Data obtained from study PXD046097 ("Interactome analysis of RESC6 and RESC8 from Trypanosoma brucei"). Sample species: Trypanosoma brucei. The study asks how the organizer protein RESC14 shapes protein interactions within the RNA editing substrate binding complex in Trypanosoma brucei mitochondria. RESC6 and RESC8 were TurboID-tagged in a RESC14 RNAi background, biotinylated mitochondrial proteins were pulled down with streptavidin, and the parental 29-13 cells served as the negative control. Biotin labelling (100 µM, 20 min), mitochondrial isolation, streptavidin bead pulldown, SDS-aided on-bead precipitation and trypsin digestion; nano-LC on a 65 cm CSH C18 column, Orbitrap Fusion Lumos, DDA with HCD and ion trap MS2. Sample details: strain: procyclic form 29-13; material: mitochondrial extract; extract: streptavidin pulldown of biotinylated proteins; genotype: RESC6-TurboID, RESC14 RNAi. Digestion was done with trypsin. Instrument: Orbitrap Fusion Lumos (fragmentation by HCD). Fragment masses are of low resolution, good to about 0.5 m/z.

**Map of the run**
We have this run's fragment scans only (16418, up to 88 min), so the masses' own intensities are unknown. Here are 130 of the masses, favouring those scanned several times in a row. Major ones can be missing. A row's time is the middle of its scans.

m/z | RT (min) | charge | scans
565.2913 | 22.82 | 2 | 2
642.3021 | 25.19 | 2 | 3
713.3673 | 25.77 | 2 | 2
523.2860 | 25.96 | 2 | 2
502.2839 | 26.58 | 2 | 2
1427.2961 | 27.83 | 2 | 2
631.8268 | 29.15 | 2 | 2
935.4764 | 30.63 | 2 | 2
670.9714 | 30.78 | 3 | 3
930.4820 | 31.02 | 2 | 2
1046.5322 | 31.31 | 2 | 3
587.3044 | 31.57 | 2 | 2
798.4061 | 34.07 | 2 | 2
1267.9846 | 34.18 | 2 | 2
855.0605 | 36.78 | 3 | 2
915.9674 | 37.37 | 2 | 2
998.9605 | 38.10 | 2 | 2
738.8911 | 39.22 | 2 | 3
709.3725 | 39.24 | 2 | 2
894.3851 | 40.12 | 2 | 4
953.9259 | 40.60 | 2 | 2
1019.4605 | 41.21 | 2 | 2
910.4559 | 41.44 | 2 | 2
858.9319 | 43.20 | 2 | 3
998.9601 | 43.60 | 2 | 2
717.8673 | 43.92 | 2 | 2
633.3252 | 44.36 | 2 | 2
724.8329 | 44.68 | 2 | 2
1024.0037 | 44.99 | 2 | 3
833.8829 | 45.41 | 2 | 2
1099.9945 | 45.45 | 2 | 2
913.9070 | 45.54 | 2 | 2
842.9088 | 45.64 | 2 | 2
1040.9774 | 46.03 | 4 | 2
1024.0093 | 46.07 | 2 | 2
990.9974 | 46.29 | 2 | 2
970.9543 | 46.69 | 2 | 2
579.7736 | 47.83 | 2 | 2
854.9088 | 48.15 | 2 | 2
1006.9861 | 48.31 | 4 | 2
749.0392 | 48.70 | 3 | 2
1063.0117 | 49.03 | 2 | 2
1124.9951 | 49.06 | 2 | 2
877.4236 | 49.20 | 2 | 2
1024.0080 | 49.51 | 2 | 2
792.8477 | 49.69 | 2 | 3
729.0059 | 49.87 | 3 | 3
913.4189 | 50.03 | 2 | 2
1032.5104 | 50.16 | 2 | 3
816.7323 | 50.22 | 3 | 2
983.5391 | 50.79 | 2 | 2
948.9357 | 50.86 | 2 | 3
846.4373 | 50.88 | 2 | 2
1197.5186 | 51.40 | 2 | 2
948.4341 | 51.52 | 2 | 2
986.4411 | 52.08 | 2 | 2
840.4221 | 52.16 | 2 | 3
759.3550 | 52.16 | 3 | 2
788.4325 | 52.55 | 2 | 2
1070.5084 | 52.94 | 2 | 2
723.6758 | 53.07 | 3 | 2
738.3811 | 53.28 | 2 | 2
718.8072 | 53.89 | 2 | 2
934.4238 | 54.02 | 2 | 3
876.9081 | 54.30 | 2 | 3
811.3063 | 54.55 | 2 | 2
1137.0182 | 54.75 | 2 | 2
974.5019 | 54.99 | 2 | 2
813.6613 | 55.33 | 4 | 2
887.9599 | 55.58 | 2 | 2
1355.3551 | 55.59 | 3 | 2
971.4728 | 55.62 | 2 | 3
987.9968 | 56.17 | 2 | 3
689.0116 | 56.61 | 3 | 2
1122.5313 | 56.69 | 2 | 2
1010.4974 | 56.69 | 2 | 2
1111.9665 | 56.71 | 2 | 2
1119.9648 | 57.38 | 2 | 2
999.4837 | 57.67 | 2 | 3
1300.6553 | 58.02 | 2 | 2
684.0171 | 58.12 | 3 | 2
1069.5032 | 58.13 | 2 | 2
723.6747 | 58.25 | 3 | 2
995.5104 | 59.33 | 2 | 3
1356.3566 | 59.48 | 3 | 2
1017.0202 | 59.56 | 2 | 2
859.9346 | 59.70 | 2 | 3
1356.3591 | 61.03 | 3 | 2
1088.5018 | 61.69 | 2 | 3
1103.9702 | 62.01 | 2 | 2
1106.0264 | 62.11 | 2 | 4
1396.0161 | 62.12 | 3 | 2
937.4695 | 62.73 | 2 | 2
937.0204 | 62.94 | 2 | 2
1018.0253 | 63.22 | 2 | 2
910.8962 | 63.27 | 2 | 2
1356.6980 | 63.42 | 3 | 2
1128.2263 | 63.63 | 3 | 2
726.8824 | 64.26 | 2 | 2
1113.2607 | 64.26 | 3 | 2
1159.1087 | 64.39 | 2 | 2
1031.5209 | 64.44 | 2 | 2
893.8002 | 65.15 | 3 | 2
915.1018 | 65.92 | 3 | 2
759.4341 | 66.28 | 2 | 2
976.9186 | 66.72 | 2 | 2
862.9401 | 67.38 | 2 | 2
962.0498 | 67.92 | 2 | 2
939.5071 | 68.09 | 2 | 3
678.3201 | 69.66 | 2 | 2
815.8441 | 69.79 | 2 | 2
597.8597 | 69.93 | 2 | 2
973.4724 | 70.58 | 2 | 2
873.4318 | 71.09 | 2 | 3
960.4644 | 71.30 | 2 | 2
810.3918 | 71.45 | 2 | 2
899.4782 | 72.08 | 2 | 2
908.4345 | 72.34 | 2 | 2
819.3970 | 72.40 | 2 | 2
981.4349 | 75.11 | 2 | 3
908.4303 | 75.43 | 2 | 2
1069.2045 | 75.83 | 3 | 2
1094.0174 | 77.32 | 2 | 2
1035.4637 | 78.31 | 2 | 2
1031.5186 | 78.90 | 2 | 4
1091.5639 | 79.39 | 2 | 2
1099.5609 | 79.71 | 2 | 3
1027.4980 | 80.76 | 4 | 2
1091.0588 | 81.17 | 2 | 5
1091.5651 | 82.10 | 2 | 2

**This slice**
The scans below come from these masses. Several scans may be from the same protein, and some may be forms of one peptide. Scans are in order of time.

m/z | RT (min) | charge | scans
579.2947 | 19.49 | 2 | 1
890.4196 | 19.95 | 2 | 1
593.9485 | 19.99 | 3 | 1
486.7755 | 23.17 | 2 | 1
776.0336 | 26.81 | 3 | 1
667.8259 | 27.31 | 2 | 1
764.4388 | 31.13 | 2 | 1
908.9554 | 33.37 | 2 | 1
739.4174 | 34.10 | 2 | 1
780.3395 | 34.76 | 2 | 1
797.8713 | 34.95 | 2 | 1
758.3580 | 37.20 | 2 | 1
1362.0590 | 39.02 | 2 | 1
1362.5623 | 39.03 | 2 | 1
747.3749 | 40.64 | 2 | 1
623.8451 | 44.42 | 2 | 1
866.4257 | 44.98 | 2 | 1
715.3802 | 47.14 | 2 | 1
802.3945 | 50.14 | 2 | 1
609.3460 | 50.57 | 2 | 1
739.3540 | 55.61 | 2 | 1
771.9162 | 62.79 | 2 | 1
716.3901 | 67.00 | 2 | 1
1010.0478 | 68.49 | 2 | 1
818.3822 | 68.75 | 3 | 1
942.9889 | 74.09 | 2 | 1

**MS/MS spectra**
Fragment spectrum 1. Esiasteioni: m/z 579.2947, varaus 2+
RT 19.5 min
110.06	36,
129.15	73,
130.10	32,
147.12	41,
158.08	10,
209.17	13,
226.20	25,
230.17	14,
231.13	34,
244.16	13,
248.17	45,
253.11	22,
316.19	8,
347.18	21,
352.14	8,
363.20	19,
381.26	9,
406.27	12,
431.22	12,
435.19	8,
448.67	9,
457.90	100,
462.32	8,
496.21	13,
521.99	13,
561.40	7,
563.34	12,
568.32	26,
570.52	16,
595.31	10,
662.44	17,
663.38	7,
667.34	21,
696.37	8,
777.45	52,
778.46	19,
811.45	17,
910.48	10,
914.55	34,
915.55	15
Labelled peaks: imm H at 110.06, y1-H2O at 129.15, y1 at 147.12, b2-H2O at 226.20, y2-H2O at 230.17, y2-NH3 at 231.13, b2 at 244.16, y2 at 248.17, y3 at 347.18, b3-H2O at 363.20, b3 at 381.26, b7++ at 406.27, y8++ at 457.90, y4 at 462.32, b4 at 496.21, y9++ at 521.99, y5 at 563.34, precursor-H2O++ at 570.52, b5 at 595.31, y6 at 662.44, y6 13C at 663.38, b6 at 696.37, y7 at 777.45, y7 13C at 778.46, b7 at 811.45, b8 at 910.48, y8 at 914.55, y8 13C at 915.55
Best match: DKHDVTDVTK
ID confidence: 99%
Close rivals: -

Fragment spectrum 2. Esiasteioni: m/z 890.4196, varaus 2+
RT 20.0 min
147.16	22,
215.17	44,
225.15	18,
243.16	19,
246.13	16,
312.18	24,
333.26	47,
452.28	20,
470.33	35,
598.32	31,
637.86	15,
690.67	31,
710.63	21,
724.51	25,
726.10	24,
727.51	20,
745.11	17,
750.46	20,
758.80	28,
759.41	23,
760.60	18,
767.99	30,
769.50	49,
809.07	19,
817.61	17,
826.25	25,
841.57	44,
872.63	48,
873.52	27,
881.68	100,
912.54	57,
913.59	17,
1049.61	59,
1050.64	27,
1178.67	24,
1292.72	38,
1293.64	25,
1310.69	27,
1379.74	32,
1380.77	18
Labelled peaks: y1 at 147.16, a2 at 215.17, b2-H2O at 225.15, b2 at 243.16, y2 at 246.13, b3-H2O at 312.18, y3 at 333.26, y4-H2O at 452.28, y4 at 470.33, y6 at 598.32, y12-H2O++ at 637.86, y13++ at 690.67, b14++ at 724.51, y14++ at 726.10, y7 at 727.51, b15++ at 767.99, y15++ at 769.50, y16++ at 826.25, y8 at 841.57, precursor-H2O++ at 881.68, y9 at 912.54, y9 13C at 913.59, y10 at 1049.61, y10 13C at 1050.64, y11 at 1178.67, y12 at 1292.72, b13 at 1310.69, y13 at 1379.74, y13 13C at 1380.77
Best match: ELSASNEHANEGAHSVK
ID confidence: 99%
Close rivals: -

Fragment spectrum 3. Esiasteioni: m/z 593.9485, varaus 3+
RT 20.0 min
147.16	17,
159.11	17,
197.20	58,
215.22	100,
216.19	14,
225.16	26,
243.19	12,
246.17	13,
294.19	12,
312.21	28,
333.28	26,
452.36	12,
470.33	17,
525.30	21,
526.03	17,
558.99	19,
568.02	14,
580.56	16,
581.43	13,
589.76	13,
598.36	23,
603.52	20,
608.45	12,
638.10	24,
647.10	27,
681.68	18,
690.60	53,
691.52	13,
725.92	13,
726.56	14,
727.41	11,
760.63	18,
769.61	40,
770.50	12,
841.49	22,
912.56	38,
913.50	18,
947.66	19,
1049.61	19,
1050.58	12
The same neutral mass as scan 2, in a different charge state and at about the same time. Shared peaks include that scan's y6, y7, y8, y9, y10, y13++, y14++ and y15++.
Labelled peaks: y1 at 147.16, a2 at 215.22, b2-H2O at 225.16, b2 at 243.19, y2 at 246.17, b3-H2O at 312.21, y3 at 333.28, y4-H2O at 452.36, y10++ at 525.30, y11++ at 589.76, y6 at 598.36, y12++ or b13-H2O++ at 647.10, y13++ at 690.60, y14++ at 725.92, y7 at 727.41, y15++ at 769.61, y8 at 841.49, y9 at 912.56, y9 13C at 913.50, y10 at 1049.61, y10 13C at 1050.58
Best match: ELSASNEHANEGAHSVK
ID confidence: 99%
Close rivals: -

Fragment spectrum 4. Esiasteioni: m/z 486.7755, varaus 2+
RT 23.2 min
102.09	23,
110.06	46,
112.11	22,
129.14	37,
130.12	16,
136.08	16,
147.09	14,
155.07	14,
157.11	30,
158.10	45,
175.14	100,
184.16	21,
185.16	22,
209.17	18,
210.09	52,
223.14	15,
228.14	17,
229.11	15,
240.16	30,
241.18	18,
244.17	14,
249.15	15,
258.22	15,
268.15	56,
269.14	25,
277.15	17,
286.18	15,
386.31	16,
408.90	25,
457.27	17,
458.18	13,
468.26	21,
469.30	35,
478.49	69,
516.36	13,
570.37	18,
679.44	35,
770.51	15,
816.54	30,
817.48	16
Labelled peaks: imm H at 110.06, a1 at 129.14, imm Y at 136.08, y1-H2O at 157.11, y1-NH3 at 158.10, y1 at 175.14, b2-NH3 at 277.15, y2-H2O at 286.18, y3-NH3 at 386.31, y6++ at 408.90, b3 at 457.27, y4 at 516.36, b4 at 570.37, y5 at 679.44, a6 at 770.51, y6 at 816.54, y6 13C at 817.48
Best match: RHYLVER
ID confidence: 99%
Close rivals: -

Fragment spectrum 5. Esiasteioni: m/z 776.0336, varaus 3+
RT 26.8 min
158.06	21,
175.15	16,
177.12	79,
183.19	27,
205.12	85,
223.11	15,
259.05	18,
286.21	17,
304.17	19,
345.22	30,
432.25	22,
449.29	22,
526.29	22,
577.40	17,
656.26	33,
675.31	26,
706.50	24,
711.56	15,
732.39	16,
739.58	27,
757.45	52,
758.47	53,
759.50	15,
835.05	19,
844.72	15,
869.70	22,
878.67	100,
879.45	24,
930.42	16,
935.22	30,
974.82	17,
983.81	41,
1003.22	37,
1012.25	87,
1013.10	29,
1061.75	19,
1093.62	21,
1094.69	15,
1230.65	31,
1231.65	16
Labelled peaks: a2 at 177.12, b2 at 205.12, b3-H2O at 286.21, b3 at 304.17, y4-NH3 at 432.25, y4 at 449.29, y5 at 577.40, y18+++ at 656.26, y19+++ at 675.31, y6 at 706.50, y21+++ at 757.45, y15++ at 835.05, y16++ at 878.67, b18-H2O++ at 930.42, y17++ at 935.22, y18++ at 983.81, y19-H2O++ at 1003.22, y19++ at 1012.25, y20++ at 1061.75, y10 at 1093.62, y10 13C at 1094.69, y11 at 1230.65, y11 13C at 1231.65
Best match: GFVGPISDAHDHGNTDEKNTSK
ID confidence: 99%
Close rivals: -

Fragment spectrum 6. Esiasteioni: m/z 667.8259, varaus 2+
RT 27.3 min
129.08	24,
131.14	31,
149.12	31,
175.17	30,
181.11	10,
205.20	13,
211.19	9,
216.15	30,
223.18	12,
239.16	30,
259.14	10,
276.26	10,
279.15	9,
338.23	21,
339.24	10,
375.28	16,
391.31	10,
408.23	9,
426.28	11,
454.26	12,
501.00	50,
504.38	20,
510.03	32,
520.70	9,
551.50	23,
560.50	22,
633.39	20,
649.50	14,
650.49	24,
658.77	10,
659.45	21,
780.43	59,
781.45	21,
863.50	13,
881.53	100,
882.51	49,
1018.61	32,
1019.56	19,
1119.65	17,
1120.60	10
Labelled peaks: y1 at 175.17, b2 at 216.15, y2-NH3 at 259.14, y2 at 276.26, y3 at 375.28, a4 at 426.28, b4 at 454.26, y8-H2O++ at 501.00, y4 at 504.38, y8++ at 510.03, y9-H2O++ at 551.50, y9++ at 560.50, y5 at 633.39, precursor-H2O++ at 658.77, y6 at 780.43, y6 13C at 781.45, y7-H2O at 863.50, y7 at 881.53, y7 13C at 882.51, y8 at 1018.61, y8 13C at 1019.56, y9 at 1119.65, y9 13C at 1120.60
Best match: TNTHTFEEVTR
ID confidence: 99%
Close rivals: -

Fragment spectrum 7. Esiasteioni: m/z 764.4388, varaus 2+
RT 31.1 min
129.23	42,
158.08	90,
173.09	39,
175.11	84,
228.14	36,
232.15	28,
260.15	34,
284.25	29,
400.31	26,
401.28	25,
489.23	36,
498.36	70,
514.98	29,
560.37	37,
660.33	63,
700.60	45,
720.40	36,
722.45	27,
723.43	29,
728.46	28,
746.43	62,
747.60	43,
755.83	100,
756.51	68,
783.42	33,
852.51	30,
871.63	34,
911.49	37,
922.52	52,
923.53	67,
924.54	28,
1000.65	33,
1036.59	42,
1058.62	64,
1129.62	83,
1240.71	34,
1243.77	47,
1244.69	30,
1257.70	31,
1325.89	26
Labelled peaks: y1 at 175.11, b7++ at 400.31, y3 at 401.28, b10++ at 514.98, y13++ at 700.60, b6 at 728.46, precursor-H2O++ at 755.83, b8-H2O at 852.51, y9 at 871.63, y10 at 1000.65, y11 at 1129.62, b12 at 1240.71, y12 at 1243.77, y12 13C at 1244.69
Best match: KRNEEAAASAVLIR
ID confidence: 99%
Close rivals: -

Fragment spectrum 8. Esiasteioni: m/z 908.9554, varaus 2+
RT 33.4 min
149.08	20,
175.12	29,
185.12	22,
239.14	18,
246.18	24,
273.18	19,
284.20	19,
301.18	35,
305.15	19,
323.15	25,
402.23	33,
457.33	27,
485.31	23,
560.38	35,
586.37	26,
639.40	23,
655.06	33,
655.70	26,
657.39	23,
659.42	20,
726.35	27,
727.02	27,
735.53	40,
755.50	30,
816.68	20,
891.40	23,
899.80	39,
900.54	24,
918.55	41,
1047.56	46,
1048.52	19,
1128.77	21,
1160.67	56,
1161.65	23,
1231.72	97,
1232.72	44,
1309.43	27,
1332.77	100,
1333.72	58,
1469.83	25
Labelled peaks: y1 at 175.12, b2 at 185.12, a4 at 457.33, b4 at 485.31, b5 at 586.37, b6-H2O at 639.40, b6 at 657.39, y12++ at 735.53, y6 at 755.50, precursor-H2O++ at 899.80, y7 at 918.55, y8 at 1047.56, y8 13C at 1048.52, y9 at 1160.67, y9 13C at 1161.65, y10 at 1231.72, y10 13C at 1232.72, y11 at 1332.77, y11 13C at 1333.72, y12 at 1469.83
Best match: ALYHTALEYHNETVR
ID confidence: 99%
Close rivals: -

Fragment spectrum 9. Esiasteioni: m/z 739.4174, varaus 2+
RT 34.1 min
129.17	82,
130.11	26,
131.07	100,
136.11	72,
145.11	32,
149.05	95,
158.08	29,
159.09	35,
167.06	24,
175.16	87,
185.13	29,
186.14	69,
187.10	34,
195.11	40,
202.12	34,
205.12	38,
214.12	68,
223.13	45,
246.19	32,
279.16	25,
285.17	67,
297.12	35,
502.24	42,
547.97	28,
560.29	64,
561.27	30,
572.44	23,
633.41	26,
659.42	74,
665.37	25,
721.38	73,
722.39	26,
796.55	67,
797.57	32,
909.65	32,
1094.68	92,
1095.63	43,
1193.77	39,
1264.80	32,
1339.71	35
Labelled peaks: y1-NH3 at 158.08, y1 at 175.16, a2 at 186.14, b2 at 214.12, b3 at 285.17, y10++ at 547.97, y5 at 572.44, y6 at 659.42, b7-NH3 at 665.37, y7 at 796.55, y7 13C at 797.57, y8 at 909.65, y10 at 1094.68, y10 13C at 1095.63, y11 at 1193.77, y12 at 1264.80
Best match: NVAVGQIHSGQVLR
ID confidence: 99%
Close rivals: -

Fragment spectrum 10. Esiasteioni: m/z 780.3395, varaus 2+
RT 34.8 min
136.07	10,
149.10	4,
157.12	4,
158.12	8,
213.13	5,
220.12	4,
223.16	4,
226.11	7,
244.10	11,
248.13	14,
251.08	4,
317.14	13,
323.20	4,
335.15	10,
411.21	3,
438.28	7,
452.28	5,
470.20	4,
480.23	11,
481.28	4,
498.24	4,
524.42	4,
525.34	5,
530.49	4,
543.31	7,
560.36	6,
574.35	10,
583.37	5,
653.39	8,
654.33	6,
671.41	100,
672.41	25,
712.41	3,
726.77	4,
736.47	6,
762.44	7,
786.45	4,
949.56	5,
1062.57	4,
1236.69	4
Labelled peaks: imm Y at 136.07, a2 at 220.12, b2 at 248.13, b3-H2O at 317.14, b3 at 335.15, a4 at 470.20, b4-H2O at 480.23, b4-H2O 13C at 481.28, b4 at 498.24, y5 at 574.35, a5 at 583.37, y6-H2O at 653.39, y6 at 671.41, y6 13C at 672.41, y7 at 786.45, y8 at 949.56, y9 at 1062.57
Best match: SC[Carbamidomethyl]SYIYDPPNESK
ID confidence: 99%
Close rivals: -

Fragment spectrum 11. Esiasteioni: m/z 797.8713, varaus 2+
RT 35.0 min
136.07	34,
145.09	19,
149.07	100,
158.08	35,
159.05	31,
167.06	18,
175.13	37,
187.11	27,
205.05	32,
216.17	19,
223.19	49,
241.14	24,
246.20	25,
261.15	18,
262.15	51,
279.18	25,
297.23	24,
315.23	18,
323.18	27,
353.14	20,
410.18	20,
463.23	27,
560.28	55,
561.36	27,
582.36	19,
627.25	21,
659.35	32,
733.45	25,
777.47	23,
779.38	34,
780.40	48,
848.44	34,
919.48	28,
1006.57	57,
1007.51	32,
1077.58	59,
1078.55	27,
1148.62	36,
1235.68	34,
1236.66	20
Labelled peaks: b2 at 145.09, y1 at 175.13, y2 at 262.15, y5 or a7 at 561.36, b8-NH3 at 659.35, y7 at 777.47, y8 at 848.44, y9 at 919.48, y10 at 1006.57, y10 13C at 1007.51, y11 at 1077.58, y11 13C at 1078.55, y12 at 1148.62, y13 at 1235.68, y13 13C at 1236.66
Best match: SGSQSAASAASELADSR
ID confidence: 99%
Close rivals: -

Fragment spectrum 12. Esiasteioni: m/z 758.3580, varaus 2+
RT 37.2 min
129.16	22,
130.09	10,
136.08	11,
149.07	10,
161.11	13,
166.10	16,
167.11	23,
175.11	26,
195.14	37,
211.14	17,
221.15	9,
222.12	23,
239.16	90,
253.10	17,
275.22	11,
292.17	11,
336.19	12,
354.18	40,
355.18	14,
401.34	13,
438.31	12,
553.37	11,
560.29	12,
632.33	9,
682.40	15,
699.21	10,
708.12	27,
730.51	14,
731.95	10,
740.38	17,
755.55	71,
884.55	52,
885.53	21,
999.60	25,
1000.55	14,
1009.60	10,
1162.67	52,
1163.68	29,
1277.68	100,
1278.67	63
Labelled peaks: imm Y at 136.08, y1 at 175.11, a2 at 211.14, b2-H2O at 221.15, b2-NH3 at 222.12, b2 at 239.16, b3-H2O at 336.19, b3 at 354.18, y3 at 401.34, b5 at 632.33, y11++ at 708.12, y6 at 755.55, y7 at 884.55, y7 13C at 885.53, y8 at 999.60, y8 13C at 1000.55, y9 at 1162.67, y9 13C at 1163.68, y10 at 1277.68, y10 13C at 1278.67
Best match: THDYDEPQELIR
ID confidence: 99%
Close rivals: -

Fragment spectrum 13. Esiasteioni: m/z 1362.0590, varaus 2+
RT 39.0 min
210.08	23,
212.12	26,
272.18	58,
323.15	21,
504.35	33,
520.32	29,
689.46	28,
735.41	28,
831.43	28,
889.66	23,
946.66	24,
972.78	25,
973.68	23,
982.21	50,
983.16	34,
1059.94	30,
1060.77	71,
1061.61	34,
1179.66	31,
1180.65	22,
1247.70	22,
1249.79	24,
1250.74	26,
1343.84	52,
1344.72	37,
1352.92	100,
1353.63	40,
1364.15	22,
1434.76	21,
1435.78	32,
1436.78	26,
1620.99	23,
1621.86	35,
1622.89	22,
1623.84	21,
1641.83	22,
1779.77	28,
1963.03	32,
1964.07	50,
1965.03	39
Labelled peaks: y6 at 504.35, y8 at 689.46, b8 or y10 at 831.43, y11 at 946.66, y21++ at 1060.77, y12 at 1061.61, precursor-H2O++ at 1352.92, y18 at 1779.77
Best match: NTEDGSNLLDDEDEDDDAANAGGAATK
ID confidence: 90%
Close rivals: -

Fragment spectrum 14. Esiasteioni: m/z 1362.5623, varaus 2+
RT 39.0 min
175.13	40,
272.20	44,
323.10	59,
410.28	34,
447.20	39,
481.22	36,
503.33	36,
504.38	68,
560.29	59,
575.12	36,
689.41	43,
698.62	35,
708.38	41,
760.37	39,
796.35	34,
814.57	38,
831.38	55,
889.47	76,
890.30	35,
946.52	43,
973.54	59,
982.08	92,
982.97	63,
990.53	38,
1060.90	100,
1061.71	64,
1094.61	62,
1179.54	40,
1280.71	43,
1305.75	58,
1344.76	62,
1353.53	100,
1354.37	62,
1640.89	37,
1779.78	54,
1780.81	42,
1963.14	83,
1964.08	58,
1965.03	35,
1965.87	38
Labelled peaks: y5 at 447.20, y6 at 504.38, y7 at 575.12, y8 at 689.41, y9 at 760.37, b8 or y10 at 831.38, y11 at 946.52, y21++ at 1060.90, y14 at 1305.75, precursor-H2O++ at 1353.53, y18 at 1779.78, y18 13C at 1780.81
Best match: NTEDGSNLLDDEDEDDDAANAGGAATK isolated at M+1
ID confidence: 80%
Close rivals: -

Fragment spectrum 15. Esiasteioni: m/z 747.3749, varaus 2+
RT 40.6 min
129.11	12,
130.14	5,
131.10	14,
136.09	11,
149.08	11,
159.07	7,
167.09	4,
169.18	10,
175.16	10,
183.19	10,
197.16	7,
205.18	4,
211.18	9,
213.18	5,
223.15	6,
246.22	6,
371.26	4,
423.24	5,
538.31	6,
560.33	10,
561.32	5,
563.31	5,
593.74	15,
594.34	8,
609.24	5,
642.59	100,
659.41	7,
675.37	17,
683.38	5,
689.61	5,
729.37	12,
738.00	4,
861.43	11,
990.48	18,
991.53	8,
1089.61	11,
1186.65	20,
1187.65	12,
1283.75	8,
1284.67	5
Labelled peaks: y1 at 175.16, a2 at 183.19, b2 at 211.18, y2 at 246.22, y5-H2O at 560.33, y11++ at 593.74, y12++ at 642.59, y6 at 675.37, y7-NH3 at 729.37, y8 at 861.43, y9 at 990.48, y9 13C at 991.53, y10 at 1089.61, y11 at 1186.65, y11 13C at 1187.65, y12 at 1283.75, y12 13C at 1284.67
Best match: PLPPVEDAPNSMAR
ID confidence: 99%
Close rivals: -

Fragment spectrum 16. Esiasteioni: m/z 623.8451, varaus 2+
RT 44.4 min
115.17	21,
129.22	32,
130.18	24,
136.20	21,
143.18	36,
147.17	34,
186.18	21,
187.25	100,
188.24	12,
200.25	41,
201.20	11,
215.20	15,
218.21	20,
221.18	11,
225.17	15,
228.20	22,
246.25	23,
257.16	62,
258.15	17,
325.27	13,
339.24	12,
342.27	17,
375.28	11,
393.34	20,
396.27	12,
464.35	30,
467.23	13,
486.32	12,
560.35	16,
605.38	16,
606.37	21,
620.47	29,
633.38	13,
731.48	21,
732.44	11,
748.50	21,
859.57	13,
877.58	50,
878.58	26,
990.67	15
Labelled peaks: a2 at 115.17, y1-H2O at 129.22, b2 at 143.18, y1 at 147.17, y2-H2O at 228.20, y2 at 246.25, b3 at 257.16, a4 at 342.27, y3-H2O at 375.28, y3 at 393.34, y4 at 464.35, y6 at 620.47, y7-NH3 at 731.48, y7-NH3 13C at 732.44, y7 at 748.50, y8-H2O at 859.57, y8 at 877.58, y8 13C at 878.58, y9 at 990.67
Best match: AANIEQGVAFVK
ID confidence: 99%
Close rivals: -

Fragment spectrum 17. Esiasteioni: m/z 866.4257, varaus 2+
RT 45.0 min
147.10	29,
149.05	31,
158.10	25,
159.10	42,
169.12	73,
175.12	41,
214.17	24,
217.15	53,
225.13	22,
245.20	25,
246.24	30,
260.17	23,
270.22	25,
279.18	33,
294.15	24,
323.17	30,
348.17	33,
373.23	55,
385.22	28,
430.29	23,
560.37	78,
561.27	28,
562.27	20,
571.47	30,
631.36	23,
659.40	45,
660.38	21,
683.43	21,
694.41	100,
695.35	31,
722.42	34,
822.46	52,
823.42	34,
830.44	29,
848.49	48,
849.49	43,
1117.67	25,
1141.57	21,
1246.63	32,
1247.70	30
Labelled peaks: y1 at 147.10, a2 at 217.15, b2 at 245.20, y2 at 294.15, b3 at 373.23, y5 at 631.36, a7 at 830.44, y9 at 1117.67, y10 at 1246.63, y10 13C at 1247.70
Best match: LMQIENEENHSLFK
ID confidence: 90%
Close rivals: -

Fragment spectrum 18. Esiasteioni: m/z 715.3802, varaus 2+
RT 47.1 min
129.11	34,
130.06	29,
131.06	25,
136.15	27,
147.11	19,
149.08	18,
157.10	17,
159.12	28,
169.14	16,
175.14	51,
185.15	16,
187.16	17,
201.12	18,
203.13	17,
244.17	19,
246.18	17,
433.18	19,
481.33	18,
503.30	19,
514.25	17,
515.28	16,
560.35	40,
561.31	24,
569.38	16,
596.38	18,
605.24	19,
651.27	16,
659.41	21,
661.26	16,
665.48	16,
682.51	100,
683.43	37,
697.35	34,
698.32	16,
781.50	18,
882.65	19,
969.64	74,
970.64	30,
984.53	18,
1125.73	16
Labelled peaks: y1-H2O at 157.10, y1 at 175.14, b2-NH3 at 201.12, a5 at 433.18, y4-NH3 at 481.33, y6-NH3 at 665.48, y6 at 682.51, y6 13C at 683.43, y7 at 781.50, y8 at 882.65, y9 at 969.64, y9 13C at 970.64, y11 at 1125.73
Best match: GC[Carbamidomethyl]SGVSTVPSPLLR
ID confidence: 90%
Close rivals: -

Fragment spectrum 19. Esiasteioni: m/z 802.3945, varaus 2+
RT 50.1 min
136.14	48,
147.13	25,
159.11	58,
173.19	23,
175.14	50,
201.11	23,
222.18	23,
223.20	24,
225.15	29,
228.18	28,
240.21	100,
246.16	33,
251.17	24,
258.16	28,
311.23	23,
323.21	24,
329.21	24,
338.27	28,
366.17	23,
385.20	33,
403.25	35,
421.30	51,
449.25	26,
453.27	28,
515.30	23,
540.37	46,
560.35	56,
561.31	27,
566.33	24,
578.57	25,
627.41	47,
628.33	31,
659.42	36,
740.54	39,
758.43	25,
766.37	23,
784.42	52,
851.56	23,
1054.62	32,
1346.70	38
Labelled peaks: imm Y at 136.14, imm W at 159.11, y2 at 175.14, b2-H2O at 240.21, b2 at 258.16, y4 at 403.25, b3 at 421.30, y5 at 540.37, y6 at 627.41, y7 at 740.54, y8-NH3 at 851.56, y9 at 1054.62, y11 at 1346.70
Best match: EKYEWQLSHLDGV
ID confidence: 99%
Close rivals: -

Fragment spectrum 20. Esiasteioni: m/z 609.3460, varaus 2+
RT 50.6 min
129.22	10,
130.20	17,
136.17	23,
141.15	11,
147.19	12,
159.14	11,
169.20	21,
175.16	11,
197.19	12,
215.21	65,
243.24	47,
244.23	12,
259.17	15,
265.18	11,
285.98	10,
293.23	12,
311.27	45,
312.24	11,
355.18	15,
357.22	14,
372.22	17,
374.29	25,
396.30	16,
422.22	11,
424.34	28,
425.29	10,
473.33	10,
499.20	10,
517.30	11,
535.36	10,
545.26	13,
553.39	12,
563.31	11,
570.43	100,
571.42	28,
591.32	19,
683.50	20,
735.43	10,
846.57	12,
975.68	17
Labelled peaks: y1-H2O at 129.22, y1-NH3 at 130.20, imm Y at 136.17, y1 at 147.19, a2 at 215.21, b2 at 243.24, y5++ at 285.98, b3 at 372.22, y3 at 374.29, y4 at 473.33, b4-H2O at 517.30, b4 at 535.36, y5 at 570.43, y5 13C at 571.42, y6 at 683.50, y7 at 846.57, y8 at 975.68
Best match: IEEYLPVNIK
ID confidence: 99%
Close rivals: -

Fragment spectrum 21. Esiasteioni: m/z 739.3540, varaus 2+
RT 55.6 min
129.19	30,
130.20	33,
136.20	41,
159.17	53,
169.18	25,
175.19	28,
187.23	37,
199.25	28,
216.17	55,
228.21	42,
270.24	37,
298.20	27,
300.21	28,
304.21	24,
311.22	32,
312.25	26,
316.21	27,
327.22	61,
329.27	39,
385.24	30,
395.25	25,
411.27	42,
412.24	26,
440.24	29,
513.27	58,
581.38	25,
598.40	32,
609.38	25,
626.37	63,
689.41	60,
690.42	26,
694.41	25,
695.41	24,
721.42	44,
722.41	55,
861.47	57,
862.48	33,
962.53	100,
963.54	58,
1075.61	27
Labelled peaks: imm Y at 136.20, a2 at 159.17, b2-H2O at 169.18, y1 at 175.19, b2 at 187.23, b3-H2O at 270.24, b4-H2O at 385.24, y5 at 689.41, y5 13C at 690.42, y7 at 861.47, y7 13C at 862.48, y8 at 962.53, y8 13C at 963.54, y9 at 1075.61
Best match: VSTDITGDYFFGR
ID confidence: 99%
Close rivals: -

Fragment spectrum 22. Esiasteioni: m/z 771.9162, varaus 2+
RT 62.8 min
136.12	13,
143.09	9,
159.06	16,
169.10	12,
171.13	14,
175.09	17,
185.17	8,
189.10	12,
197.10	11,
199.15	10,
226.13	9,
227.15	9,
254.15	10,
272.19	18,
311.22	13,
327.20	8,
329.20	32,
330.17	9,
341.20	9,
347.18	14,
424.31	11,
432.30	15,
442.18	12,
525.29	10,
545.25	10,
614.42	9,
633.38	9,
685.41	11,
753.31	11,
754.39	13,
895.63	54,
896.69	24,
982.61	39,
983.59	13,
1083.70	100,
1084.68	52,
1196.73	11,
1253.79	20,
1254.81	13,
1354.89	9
Labelled peaks: imm Y at 136.12, b2-H2O at 171.13, y1 at 175.09, b2 at 189.10, b3-H2O at 272.19, b4-H2O at 329.20, b4 at 347.18, a5 at 432.30, b5-H2O at 442.18, y4 at 614.42, y5 at 685.41, y7 at 895.63, y7 13C at 896.69, y8 at 982.61, y8 13C at 983.59, y9 at 1083.70, y9 13C at 1084.68, y10 at 1196.73, y11 at 1253.79, y11 13C at 1254.81, y12 at 1354.89
Best match: STTGITSPLAYLYR
ID confidence: 99%
Close rivals: -

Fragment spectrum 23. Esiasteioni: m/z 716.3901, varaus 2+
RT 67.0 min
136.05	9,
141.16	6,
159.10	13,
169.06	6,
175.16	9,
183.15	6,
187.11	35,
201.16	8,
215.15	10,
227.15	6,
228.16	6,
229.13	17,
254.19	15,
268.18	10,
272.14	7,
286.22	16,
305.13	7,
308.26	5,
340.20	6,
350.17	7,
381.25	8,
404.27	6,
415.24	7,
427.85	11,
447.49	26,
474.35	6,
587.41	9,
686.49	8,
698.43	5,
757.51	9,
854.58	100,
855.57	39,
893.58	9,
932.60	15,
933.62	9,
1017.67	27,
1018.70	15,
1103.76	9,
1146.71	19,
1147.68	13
Labelled peaks: imm Y at 136.05, b2-H2O at 169.06, y1 at 175.16, b2 at 187.11, b3-H2O at 268.18, b3 at 286.22, b4 at 415.24, y7++ at 427.85, y3 at 474.35, y4 at 587.41, y5 at 686.49, y6 at 757.51, y7 at 854.58, y7 13C at 855.57, y8 at 1017.67, y8 13C at 1018.70, y9 at 1146.71, y9 13C at 1147.68
Best match: GEVEYPAVLLWR
ID confidence: 99%
Close rivals: -

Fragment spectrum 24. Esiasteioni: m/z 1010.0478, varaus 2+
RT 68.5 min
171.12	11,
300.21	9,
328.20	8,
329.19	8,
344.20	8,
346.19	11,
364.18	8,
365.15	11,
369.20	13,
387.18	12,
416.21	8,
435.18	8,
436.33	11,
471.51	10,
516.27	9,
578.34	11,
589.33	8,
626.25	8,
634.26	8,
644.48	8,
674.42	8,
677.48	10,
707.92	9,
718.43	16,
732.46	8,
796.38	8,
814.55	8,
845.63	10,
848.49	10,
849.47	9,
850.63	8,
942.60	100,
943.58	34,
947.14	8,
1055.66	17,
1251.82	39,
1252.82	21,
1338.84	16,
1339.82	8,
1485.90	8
Labelled peaks: b2 at 171.12, b3 at 300.21, b4-H2O at 369.20, b4 at 387.18, b5-H2O at 516.27, y6 at 578.34, y13++ at 626.25, y7 at 677.48, y9 at 845.63, b8-NH3 at 848.49, y10 at 942.60, y10 13C at 943.58, y11 at 1055.66, y13 at 1251.82, y13 13C at 1252.82, y14 at 1338.84, y14 13C at 1339.82, y15 at 1485.90
Best match: AVESFFSPVLPPAVASATTK
ID confidence: 99%
Close rivals: -

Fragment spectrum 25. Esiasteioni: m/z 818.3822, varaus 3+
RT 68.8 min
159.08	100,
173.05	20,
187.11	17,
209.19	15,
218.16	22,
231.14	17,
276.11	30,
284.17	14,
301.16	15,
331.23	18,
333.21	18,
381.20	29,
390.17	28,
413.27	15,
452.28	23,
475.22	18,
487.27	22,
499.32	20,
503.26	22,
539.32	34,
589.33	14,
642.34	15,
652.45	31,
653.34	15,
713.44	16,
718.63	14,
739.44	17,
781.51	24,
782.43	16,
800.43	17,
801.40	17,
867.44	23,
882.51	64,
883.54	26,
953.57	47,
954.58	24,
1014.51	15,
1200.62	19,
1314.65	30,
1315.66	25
Labelled peaks: imm W at 159.08, y2 at 218.16, b2 at 276.11, y3 at 381.20, b3 at 390.17, y4 at 452.28, a4 at 475.22, b4 at 503.26, y5 at 539.32, y6 at 652.45, y6 13C at 653.34, b6 at 739.44, y7 at 781.51, b7 at 867.44, y8 at 882.51, y8 13C at 883.54, y9 at 953.57, y9 13C at 954.58, b8 at 1014.51, b10 at 1200.62, b11 at 1314.65, b11 13C at 1315.66
Best match: DC[Carbamidomethyl]NIVHQFGENWATELSAYAK
ID confidence: 99%
Close rivals: -

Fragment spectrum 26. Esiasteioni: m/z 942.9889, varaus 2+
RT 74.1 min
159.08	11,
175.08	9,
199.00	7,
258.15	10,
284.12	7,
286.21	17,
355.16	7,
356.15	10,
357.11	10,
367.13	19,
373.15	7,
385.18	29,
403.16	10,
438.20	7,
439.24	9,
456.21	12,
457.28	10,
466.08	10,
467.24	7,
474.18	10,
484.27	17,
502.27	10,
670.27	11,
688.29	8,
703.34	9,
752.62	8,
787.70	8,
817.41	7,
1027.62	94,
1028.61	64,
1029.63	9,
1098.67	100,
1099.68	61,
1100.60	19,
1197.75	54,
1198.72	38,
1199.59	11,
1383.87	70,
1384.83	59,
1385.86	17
Labelled peaks: y1 at 175.08, y2-H2O at 258.15, b3-H2O at 284.12, b4-H2O at 385.18, b4 at 403.16, y8++ at 466.08, a5 at 474.18, b5-H2O at 484.27, b5 at 502.27, b6-H2O at 670.27, b6 at 688.29, y6 at 703.34, y7 at 817.41, y9 at 1027.62, y9 13C at 1028.61, y10 at 1098.67, y10 13C at 1099.68, y11 at 1197.75, y11 13C at 1198.72, y12 at 1383.87, y12 13C at 1384.83
Best match: EGDTVWVAPLNGLWATR
ID confidence: 99%
Close rivals: -

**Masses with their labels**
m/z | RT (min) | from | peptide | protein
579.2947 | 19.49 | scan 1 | DKHDVTDVTK | Mitochondrial SSU ribosomal protein (Q386Q7)
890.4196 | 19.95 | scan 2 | ELSASNEHANEGAHSVK | Uncharacterized protein (Q38F97)
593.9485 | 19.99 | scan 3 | ELSASNEHANEGAHSVK | Uncharacterized protein (Q38F97)
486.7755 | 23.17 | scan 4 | RHYLVER | Trichohyalin-plectin-homology domain-containing protein (Q383H7)
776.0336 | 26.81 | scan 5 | GFVGPISDAHDHGNTDEKNTSK | Tb08.28A12.320
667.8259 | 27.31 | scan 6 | TNTHTFEEVTR | Tb08.28A12.320
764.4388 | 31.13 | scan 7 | KRNEEAAASAVLIR | Trichohyalin-plectin-homology domain-containing protein (Q383H7)
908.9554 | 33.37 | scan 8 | ALYHTALEYHNETVR | Mitochondrial SSU ribosomal protein (Q386Q7)
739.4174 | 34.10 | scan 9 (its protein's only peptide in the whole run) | NVAVGQIHSGQVLR | Tb08.11J15.720 (rests on one peptide)
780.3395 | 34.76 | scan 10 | SC[Carbamidomethyl]SYIYDPPNESK | Uncharacterized protein (Q38F97)
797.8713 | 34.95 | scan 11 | SGSQSAASAASELADSR | Tb08.28A12.320
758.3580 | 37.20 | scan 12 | THDYDEPQELIR | Trichohyalin-plectin-homology domain-containing protein (Q383H7)
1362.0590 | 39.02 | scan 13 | NTEDGSNLLDDEDEDDDAANAGGAATK | Uncharacterized protein (Q386Y4)
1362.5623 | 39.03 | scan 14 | NTEDGSNLLDDEDEDDDAANAGGAATK isolated at M+1 (uncertain) | Uncharacterized protein (Q386Y4), if the peptide is right
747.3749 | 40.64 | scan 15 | PLPPVEDAPNSMAR | Trichohyalin-plectin-homology domain-containing protein (Q383H7)
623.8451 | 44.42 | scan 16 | AANIEQGVAFVK | Uncharacterized protein (Q389Z3)
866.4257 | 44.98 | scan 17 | LMQIENEENHSLFK | Trichohyalin-plectin-homology domain-containing protein (Q383H7)
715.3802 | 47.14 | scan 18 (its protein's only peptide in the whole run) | GC[Carbamidomethyl]SGVSTVPSPLLR | 3-hydroxyacyl-CoA dehydrogenase C-terminal domain-containing protein (Q38AB1) (rests on one peptide)
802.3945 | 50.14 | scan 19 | EKYEWQLSHLDGV | Trichohyalin-plectin-homology domain-containing protein (Q383H7)
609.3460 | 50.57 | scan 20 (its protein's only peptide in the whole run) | IEEYLPVNIK | Transmembrane protein (Q387C5) (rests on one peptide)
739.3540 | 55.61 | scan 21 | VSTDITGDYFFGR | Uncharacterized protein (Q386Y4)
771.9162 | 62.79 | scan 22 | STTGITSPLAYLYR | Pentacotripeptide-repeat region of PRORP domain-containing protein (Q388S7)
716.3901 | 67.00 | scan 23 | GEVEYPAVLLWR | Uncharacterized protein (Q386Y4)
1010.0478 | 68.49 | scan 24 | AVESFFSPVLPPAVASATTK | Tb08.29H22.870
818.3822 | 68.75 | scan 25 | DC[Carbamidomethyl]NIVHQFGENWATELSAYAK | Uncharacterized protein (Q389Z3)
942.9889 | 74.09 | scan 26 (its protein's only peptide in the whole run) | EGDTVWVAPLNGLWATR | Tb07.30D13.370 (rests on one peptide)

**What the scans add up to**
- Scans 1 and 8: 2 peptides of Mitochondrial SSU ribosomal protein (Tb11.02.0130, Q386Q7). These scans cover residues 641-655 and 683-692 of its 747 residues.
- Scans 2, 3 and 10: 2 peptides of Uncharacterized protein (Tb09.160.3050, Q38F97). These scans cover residues 120-132 and 357-373 of its 431 residues.
- Scans 4, 7, 12, 15, 17 and 19: 6 peptides of Trichohyalin-plectin-homology domain-containing protein (Tb11.01.2800, Q383H7). These scans cover residues 2-22, 218-231, 287-312 and 336-348 of its 348 residues.
- Scans 5, 6 and 11: 3 peptides of Amino acid transporter, putative (Tb08.28A12.320, Q57WK0). These scans cover residues 4-42 and 122-132 of its 471 residues.
- Scans 13, 21 and 23: 3 peptides of Uncharacterized protein (Tb11.55.0010, Q386Y4). These scans cover residues 37-48, 91-103 and 182-208 of its 570 residues. Scan 14 may belong here too.
- Scans 16 and 25: 2 peptides of Uncharacterized protein (Tb10.6k15.0480, Q389Z3). These scans cover residues 45-65 and 109-120 of its 157 residues.